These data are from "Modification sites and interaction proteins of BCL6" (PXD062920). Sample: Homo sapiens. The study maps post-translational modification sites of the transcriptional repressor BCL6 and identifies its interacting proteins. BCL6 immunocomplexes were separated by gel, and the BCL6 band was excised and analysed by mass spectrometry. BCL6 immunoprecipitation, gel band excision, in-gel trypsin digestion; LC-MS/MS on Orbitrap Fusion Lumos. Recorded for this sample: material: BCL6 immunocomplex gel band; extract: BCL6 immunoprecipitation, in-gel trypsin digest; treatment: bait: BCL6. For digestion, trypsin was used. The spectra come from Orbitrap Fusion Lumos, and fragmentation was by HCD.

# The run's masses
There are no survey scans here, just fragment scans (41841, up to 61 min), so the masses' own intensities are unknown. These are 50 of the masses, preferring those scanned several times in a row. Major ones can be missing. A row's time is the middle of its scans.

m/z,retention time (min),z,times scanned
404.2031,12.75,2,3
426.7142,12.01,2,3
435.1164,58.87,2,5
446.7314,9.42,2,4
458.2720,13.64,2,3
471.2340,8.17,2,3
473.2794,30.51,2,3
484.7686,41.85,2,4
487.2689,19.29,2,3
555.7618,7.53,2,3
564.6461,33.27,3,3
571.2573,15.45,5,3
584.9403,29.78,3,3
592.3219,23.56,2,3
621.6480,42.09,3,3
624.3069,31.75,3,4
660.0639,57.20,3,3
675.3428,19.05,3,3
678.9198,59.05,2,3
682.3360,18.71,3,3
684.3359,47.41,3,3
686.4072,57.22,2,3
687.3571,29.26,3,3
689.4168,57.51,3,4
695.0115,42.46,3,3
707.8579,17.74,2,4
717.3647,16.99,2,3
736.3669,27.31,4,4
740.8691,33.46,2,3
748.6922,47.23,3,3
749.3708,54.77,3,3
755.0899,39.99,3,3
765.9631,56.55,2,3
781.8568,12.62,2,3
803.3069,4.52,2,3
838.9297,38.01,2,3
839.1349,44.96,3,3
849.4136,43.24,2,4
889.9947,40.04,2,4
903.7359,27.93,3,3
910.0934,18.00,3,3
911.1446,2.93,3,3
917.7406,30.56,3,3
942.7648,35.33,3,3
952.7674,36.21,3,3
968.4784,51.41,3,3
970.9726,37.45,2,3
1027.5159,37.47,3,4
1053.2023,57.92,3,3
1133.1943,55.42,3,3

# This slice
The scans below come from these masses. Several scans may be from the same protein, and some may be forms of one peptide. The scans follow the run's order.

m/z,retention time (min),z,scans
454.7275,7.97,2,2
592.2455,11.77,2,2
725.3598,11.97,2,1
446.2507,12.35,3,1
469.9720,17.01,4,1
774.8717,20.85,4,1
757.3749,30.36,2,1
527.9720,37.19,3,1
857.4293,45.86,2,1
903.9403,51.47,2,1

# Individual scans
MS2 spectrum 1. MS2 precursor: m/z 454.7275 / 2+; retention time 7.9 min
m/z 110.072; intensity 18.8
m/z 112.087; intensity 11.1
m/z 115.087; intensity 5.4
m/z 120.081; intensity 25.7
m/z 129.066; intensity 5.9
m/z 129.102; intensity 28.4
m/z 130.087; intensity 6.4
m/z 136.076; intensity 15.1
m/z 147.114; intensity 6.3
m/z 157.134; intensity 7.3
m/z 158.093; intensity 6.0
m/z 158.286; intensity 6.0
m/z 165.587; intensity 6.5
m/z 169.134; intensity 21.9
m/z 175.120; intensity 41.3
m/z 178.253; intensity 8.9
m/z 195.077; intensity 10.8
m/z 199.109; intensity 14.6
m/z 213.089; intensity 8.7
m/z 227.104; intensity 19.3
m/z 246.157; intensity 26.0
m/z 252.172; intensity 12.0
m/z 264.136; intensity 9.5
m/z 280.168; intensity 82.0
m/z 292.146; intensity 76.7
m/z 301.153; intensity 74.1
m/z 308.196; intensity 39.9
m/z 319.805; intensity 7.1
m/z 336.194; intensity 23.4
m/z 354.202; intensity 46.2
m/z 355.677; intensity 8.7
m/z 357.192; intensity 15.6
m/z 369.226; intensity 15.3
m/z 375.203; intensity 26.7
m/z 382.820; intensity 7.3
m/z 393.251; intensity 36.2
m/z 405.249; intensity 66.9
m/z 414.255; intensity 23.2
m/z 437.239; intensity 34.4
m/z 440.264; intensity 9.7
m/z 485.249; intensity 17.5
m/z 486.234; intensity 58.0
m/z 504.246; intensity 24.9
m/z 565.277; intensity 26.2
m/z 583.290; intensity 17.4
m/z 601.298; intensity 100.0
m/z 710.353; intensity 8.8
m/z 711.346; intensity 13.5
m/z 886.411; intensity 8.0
Fragment matches: 175.120 y1 +R, 246.157 y2 +A, 375.203 y3 +E, 158.093 y1-NH3, 357.192 y3-H2O, 112.087 immonium R-NH3, 136.076 immonium Y
Proposed peptide: QLEYEAR
Estimated confidence: tentative
Could also be: -

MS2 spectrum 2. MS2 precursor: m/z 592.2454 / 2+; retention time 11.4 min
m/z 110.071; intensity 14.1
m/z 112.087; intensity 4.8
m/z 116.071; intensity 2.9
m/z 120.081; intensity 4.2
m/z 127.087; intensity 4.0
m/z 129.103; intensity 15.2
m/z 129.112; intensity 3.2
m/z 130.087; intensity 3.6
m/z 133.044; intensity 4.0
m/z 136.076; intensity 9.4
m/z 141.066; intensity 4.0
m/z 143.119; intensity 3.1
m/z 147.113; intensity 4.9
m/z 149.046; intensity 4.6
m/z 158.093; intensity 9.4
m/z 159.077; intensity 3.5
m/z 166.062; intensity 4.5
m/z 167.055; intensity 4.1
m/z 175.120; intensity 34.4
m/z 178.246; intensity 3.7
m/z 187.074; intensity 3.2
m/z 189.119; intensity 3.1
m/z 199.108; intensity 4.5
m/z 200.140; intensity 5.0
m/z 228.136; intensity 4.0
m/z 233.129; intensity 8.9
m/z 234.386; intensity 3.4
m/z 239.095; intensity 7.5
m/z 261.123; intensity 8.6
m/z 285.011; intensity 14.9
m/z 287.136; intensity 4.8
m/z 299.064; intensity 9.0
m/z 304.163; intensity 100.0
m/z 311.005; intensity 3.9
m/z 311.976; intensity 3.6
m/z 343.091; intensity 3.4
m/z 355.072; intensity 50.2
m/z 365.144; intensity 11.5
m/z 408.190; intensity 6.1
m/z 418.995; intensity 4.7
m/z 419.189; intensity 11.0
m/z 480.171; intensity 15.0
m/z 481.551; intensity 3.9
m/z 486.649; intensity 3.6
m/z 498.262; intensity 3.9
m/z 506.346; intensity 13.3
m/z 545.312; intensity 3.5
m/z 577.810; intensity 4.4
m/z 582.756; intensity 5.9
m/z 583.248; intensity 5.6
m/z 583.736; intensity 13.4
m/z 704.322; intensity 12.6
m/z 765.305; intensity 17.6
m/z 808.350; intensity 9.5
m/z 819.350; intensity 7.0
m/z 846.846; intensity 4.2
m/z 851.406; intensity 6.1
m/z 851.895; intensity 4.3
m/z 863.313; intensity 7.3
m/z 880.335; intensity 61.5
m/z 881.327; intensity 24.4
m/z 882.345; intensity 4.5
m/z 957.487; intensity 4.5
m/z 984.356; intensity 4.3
Fragment matches: 175.120 y1 +R, 304.163 y2 +E, 419.189 y3 +D, 704.322 y6 +GID, 819.350 y7 +D, 228.136 b2 +NL, 365.144 b3 +D[Cation:Na], 480.171 b4 +D, 765.305 b7 +GID, 880.335 b8 +D, 158.093 y1-NH3, 287.136 y2-NH3, 863.313 b8-NH3, 200.140 a2, 583.248 precursor-H2O++, 583.736 precursor-NH3++, 112.087 immonium R-NH3
Proposed peptide: NLDDGIDDER with a sodium ion in place of a proton (+21.982 Da) (unlocalised)
Estimated confidence: good
Could also be: -
Source protein: Polyadenylate-binding protein 1 (PABPC1, P11940) (or a close relative)

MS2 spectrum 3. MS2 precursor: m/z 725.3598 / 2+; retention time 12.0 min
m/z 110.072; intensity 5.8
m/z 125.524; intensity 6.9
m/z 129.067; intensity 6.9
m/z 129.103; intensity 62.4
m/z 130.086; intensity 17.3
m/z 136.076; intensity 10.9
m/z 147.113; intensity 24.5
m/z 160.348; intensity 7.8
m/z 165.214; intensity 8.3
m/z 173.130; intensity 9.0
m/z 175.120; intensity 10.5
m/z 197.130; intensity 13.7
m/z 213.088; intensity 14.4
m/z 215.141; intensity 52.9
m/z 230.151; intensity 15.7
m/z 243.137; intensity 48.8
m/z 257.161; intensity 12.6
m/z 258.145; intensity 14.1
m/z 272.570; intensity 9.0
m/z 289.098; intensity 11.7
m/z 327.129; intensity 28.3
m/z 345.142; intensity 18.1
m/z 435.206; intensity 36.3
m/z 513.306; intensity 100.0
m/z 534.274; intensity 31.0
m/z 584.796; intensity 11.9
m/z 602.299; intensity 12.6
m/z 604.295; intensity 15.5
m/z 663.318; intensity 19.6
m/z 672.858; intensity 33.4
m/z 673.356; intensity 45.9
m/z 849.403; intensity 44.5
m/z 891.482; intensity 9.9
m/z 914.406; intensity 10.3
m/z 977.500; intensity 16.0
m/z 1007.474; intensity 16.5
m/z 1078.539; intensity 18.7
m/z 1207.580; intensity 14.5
Fragment matches: 147.113 y1 +K, 435.206 y3 +C[Carbamidomethyl]Q, 534.274 y4 +V, 663.318 y5 +E, 849.403 y6 +W, 977.500 y7 +K, 1078.539 y8 +T, 1207.580 y9 +E, 604.295 y9++, 243.137 b2 +LE, 129.103 y1-H2O, 130.086 y1-NH3, 257.161 y2-H2O, 258.145 y2-NH3, 215.141 a2, 230.151 int. TK, 289.098 int. C[Carbamidomethyl]Q
Proposed peptide: LEETKWEVC[Carbamidomethyl]QK
Estimated confidence: good
Could also be: -
Source protein: Leucine zipper putative tumor suppressor 2 (LZTS2, Q9BRK4) (or a close relative)

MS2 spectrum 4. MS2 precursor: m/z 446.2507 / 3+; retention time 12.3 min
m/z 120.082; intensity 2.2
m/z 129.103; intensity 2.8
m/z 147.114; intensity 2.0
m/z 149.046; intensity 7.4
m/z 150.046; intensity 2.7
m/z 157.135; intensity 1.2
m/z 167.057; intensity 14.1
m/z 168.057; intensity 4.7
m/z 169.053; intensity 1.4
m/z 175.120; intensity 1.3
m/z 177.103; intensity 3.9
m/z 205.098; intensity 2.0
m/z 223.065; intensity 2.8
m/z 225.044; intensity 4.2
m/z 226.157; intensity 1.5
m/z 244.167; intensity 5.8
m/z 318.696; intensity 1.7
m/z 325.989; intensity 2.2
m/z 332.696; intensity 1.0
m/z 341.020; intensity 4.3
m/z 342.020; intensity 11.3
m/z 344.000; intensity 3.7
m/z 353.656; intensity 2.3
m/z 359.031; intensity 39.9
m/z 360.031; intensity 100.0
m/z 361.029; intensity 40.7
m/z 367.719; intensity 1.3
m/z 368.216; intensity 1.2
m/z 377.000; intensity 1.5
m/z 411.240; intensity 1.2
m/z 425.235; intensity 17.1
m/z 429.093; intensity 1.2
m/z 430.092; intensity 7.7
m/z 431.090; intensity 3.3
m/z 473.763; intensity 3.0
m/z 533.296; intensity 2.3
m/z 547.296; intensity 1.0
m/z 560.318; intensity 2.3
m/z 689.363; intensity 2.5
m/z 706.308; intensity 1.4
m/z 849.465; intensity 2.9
Fragment matches: 175.120 y1 +R, 332.696 b7++, 368.216 b8++ +A, 533.296 b11++ +SKD
Proposed peptide: SVVGLHAASKDPR
Estimated confidence: tentative
Could also be: -
Source protein: Histone-lysine N-methyltransferase EHMT1 (EHMT1, Q9H9B1), if the peptide is right

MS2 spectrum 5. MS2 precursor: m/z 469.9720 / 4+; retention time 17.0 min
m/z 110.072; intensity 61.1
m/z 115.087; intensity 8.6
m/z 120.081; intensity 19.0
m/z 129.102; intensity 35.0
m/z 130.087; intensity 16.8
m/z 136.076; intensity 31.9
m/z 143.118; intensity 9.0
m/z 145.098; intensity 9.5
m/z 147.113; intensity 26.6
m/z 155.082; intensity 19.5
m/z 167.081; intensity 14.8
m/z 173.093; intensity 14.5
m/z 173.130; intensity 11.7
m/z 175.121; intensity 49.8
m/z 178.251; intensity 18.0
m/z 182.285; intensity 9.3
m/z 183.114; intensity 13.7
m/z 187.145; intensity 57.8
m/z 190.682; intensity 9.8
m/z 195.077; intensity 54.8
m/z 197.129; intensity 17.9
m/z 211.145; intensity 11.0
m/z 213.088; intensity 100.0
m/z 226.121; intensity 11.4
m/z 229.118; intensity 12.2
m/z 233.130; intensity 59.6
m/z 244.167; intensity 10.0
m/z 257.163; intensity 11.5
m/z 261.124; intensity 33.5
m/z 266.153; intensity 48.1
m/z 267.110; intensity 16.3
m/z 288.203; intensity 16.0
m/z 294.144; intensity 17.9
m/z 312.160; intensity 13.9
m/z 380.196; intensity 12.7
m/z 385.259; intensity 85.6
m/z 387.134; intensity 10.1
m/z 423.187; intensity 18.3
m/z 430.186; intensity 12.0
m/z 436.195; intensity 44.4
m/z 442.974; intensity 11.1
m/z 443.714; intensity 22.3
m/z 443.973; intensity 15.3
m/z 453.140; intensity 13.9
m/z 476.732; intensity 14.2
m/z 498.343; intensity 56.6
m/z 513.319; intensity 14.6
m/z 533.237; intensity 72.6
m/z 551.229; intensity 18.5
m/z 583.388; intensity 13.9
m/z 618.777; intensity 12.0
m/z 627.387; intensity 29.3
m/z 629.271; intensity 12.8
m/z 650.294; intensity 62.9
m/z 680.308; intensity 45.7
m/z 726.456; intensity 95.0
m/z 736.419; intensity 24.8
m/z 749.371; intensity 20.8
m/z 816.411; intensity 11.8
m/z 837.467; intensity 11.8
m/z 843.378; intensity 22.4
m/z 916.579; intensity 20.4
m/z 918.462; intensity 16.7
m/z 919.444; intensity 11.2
Fragment matches: no assignments
Proposed peptide: none found

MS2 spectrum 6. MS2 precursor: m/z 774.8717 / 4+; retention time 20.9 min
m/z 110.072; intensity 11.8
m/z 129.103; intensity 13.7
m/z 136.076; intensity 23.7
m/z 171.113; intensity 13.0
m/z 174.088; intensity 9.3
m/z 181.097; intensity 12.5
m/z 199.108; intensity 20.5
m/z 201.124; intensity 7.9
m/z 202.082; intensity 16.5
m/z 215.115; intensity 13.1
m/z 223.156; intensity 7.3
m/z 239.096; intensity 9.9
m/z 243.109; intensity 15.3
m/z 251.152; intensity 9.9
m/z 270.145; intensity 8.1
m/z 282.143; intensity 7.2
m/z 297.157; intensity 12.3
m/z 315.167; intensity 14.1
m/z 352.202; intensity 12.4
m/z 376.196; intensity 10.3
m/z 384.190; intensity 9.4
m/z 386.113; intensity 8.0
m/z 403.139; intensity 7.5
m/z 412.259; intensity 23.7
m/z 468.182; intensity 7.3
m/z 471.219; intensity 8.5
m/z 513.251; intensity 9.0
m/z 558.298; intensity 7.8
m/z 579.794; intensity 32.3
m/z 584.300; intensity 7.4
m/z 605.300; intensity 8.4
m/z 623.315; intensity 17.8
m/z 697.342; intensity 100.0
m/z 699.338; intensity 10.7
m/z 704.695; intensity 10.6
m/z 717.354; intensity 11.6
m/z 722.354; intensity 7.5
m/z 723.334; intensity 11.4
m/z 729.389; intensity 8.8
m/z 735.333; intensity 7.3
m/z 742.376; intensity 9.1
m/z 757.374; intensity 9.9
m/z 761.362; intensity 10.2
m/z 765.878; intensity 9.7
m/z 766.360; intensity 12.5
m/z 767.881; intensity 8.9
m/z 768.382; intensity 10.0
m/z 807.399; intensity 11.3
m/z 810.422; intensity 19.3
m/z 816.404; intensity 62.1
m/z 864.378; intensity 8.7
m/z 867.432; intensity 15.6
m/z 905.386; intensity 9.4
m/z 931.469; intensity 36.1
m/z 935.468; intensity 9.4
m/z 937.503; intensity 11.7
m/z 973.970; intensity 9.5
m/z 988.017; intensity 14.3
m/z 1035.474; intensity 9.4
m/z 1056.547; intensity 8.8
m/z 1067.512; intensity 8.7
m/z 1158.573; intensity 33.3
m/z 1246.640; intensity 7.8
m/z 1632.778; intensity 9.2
Fragment matches: 376.196 y4, 513.251 y5 +H, 697.342 y7 +PS, 810.422 y8 +L, 1158.573 y12, 579.794 y12++, 623.315 y13++ +S, 717.354 y15++ +TS, 767.881 y16++ +T, 816.404 y17++ +P, 1067.512 y23++, 766.360 y24+++ +Y, 202.082 b2 +NS, 315.167 b3 +L, 215.115 y2-NH3, 807.399 y17-H2O++, 297.157 b3-H2O, 384.190 b4-H2O, 471.219 b5-H2O, 584.300 b6-H2O, 174.088 a2, 171.113 int. PT-CO, 181.097 int. PT-H2O, 199.108 int. PT, 201.124 int. SL, 223.156 int. HL-CO, 251.152 int. HL, 110.072 immonium H, 136.076 immonium Y, 768.382 y16++ isotope
Proposed peptide: NSLSSLPTYSTGGAEPTTSSPGGHLPSHGSGR
Estimated confidence: good
Could also be: -
Source protein: Leucine zipper putative tumor suppressor 2 (LZTS2, Q9BRK4)

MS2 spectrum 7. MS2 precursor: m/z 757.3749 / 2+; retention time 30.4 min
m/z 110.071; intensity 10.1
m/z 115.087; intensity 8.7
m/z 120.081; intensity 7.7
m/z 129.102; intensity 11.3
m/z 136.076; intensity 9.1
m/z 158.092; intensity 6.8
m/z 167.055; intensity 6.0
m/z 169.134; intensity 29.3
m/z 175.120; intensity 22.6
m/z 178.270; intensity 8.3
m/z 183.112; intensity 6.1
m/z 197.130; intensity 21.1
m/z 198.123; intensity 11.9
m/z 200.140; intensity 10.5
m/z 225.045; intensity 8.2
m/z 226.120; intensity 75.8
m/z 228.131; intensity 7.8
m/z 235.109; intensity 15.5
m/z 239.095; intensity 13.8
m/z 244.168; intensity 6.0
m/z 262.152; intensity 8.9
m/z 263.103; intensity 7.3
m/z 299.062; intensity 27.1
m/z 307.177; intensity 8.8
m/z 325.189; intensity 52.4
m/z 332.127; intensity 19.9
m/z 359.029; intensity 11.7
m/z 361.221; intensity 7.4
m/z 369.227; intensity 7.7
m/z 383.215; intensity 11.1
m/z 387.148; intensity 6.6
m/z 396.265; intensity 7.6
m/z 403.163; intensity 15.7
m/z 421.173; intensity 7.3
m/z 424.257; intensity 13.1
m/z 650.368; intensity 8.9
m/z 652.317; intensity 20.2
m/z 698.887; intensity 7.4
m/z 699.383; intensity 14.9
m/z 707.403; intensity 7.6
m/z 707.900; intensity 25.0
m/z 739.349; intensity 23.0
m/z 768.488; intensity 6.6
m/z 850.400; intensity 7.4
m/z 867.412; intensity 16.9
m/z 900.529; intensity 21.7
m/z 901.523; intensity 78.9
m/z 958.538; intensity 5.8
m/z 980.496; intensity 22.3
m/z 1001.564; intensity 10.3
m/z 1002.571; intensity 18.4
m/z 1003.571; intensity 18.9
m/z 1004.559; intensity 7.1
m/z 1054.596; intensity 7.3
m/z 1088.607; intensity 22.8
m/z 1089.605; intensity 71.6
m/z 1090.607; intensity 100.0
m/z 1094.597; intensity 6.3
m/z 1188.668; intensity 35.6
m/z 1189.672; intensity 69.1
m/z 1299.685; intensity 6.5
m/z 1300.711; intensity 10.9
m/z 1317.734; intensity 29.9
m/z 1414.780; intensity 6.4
Fragment matches: 175.120 y1 +R, 383.215 y3 +AH, 652.317 y6 +PGD, 739.349 y7 +S, 867.412 y8 +Q, 980.496 y9 +L, 263.103 b2 +DF, 421.173 b4 +SA, 158.092 y1-NH3, 332.127 b3-H2O, 403.163 b4-H2O, 235.109 a2, 110.071 immonium H, 120.081 immonium F
Proposed peptide: DFSALLQSPGDAHR
Estimated confidence: firm
Could also be: -
Source protein: Protein KHNYN (KHNYN, O15037)
Another precursor seems to contribute: VPQVSTPTLVEVSR/2 at m/z 756.43, with 197.130 b2, 262.152 y2, 325.189 b3, 361.221 y3, 424.257 b4, 1001.564 y9

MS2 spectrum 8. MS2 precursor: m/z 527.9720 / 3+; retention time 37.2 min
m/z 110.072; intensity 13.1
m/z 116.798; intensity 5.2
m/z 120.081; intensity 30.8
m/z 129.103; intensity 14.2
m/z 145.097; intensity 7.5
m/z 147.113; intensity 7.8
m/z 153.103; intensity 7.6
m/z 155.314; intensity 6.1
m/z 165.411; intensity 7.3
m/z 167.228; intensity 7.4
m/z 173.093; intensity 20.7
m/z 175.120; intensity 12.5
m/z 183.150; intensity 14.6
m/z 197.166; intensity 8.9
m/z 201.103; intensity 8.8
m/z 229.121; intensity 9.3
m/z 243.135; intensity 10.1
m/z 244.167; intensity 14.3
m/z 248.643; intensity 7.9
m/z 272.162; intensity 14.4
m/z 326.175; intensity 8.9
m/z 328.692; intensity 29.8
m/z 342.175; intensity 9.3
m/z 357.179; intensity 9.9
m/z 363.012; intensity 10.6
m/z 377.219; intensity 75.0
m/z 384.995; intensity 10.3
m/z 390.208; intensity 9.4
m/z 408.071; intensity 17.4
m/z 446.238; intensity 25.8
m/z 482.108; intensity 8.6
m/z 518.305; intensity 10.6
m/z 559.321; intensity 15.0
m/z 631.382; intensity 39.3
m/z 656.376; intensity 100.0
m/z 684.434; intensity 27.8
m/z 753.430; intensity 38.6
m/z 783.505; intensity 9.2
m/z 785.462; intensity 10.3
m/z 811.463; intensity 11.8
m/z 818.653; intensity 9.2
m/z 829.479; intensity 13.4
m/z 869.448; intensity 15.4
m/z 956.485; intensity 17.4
Fragment matches: 175.120 y1 +R, 446.238 y4 +SPS, 559.321 y5 +L, 656.376 y6 +P, 328.692 y6++, 753.430 y7 +P, 377.219 y7++, 518.305 b4, 631.382 b5 +L, 829.479 b7 +PT, 342.175 y3-NH3, 243.135 int. EL, 120.081 immonium F
Proposed peptide: KFELLPTPPLSPSR
Estimated confidence: firm
Could also be: -
Source protein: Myc proto-oncogene protein (MYC, P01106) (or a close relative)

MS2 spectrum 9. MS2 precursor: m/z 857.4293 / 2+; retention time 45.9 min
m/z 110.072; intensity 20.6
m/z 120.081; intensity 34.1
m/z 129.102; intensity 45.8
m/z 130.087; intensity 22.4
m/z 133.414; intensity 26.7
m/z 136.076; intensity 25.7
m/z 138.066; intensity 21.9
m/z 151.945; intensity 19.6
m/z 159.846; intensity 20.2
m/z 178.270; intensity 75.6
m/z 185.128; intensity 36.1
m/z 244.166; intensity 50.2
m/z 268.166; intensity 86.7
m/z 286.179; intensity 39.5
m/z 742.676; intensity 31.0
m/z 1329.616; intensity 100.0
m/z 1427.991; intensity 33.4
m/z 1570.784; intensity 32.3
Fragment matches: 244.166 y2 +PK, 129.102 y1-H2O, 130.087 y1-NH3, 120.081 immonium F, 136.076 immonium Y
Proposed peptide: KFTTVNPEFYNEPK
Estimated confidence: tentative
Could also be: -
Source protein: 5'-3' DNA helicase ZGRF1 (ZGRF1, Q86YA3), if the peptide is right

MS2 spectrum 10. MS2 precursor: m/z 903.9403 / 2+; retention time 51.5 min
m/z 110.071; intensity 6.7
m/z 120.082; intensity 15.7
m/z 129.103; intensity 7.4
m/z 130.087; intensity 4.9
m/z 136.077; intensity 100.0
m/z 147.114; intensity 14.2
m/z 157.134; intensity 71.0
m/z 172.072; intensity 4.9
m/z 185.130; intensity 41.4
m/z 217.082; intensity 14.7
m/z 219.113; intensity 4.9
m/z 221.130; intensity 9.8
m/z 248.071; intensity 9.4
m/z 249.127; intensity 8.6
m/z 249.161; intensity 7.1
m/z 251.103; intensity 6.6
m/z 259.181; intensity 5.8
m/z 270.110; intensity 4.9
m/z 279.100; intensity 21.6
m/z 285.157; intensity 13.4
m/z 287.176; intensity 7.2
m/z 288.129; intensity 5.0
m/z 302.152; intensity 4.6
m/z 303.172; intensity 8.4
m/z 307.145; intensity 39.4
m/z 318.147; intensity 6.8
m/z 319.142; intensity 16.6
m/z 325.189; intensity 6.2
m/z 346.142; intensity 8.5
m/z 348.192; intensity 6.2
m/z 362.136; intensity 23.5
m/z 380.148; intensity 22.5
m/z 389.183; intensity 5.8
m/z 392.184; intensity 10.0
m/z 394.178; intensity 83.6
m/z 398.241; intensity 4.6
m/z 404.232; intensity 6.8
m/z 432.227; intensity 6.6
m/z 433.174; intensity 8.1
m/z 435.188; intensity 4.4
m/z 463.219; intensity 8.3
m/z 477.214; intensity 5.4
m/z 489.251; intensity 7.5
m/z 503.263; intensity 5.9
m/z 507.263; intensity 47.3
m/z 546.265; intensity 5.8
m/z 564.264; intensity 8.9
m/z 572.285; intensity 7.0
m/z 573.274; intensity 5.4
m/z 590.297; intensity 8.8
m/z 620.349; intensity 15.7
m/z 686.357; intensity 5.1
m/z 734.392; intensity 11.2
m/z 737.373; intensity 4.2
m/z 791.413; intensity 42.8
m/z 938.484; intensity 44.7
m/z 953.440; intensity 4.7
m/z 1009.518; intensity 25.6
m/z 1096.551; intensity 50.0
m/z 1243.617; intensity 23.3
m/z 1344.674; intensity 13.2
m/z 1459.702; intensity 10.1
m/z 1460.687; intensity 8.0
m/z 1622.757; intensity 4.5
Fragment matches: 147.114 y1 +K, 307.145 y2 +C[Carbamidomethyl], 394.178 y3 +S, 507.263 y4 +L, 620.349 y5 +I, 734.392 y6 +N, 791.413 y7 +G, 938.484 y8 +F, 1009.518 y9 +A, 1096.551 y10 +S, 1243.617 y11 +F, 1344.674 y12 +T, 1459.702 y13 +D, 1622.757 y14 +Y, 185.130 b2 +AL, 348.192 b3 +Y, 463.219 b4 +D, 564.264 b5 +T, 129.103 y1-H2O, 130.087 y1-NH3, 489.251 y4-H2O, 546.265 b5-H2O, 157.134 a2, 172.072 int. GN, 217.082 int. DT, 219.113 int. AF, 221.130 int. TF-CO, 248.071 int. SC[Carbamidomethyl], 249.127 int. TF, 251.103 int. YD-CO, 279.100 int. YD, 285.157 int. GNI, 319.142 int. FGN, 362.136 int. YDT-H2O, 380.148 int. YDT, 392.184 int. LYD, 398.241 int. GNIL, 432.227 int. FGNI, 120.082 immonium F, 136.077 immonium Y
Proposed peptide: ALYDTFSAFGNILSC[Carbamidomethyl]K
Estimated confidence: firm
Could also be: -
Source protein: Polyadenylate-binding protein 1 (PABPC1, P11940) (or a close relative)

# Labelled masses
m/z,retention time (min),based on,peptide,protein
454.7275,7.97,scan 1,QLEYEAR (uncertain),-
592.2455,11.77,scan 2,"NLDDGIDDER, carrying a sodium ion in place of a proton (+21.982 Da) at an undetermined site",PABPC1 (or a close relative)
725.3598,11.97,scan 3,LEETKWEVC[Carbamidomethyl]QK,LZTS2 (or a close relative)
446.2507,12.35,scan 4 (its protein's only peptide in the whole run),SVVGLHAASKDPR (uncertain),"EHMT1, if the peptide is right (rests on one peptide)"
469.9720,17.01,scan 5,unknown,-
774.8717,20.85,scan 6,NSLSSLPTYSTGGAEPTTSSPGGHLPSHGSGR,LZTS2
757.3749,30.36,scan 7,DFSALLQSPGDAHR,KHNYN
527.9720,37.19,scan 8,KFELLPTPPLSPSR,MYC (or a close relative)
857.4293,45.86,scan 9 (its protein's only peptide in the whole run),KFTTVNPEFYNEPK (uncertain),"ZGRF1, if the peptide is right (rests on one peptide)"
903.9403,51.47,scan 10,ALYDTFSAFGNILSC[Carbamidomethyl]K,PABPC1 (or a close relative)

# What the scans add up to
- Scans 2 and 10: 2 peptides of Polyadenylate-binding protein 1 (PABPC1, P11940). These scans cover residues 114-129 and 300-309 of its 636 residues. Each could also come from a close relative.
- Scans 3 and 6: 2 peptides of Leucine zipper putative tumor suppressor 2 (LZTS2, Q9BRK4). These scans cover residues 223-254 and 436-446 of its 669 residues. 1 of the peptides could also come from a close relative.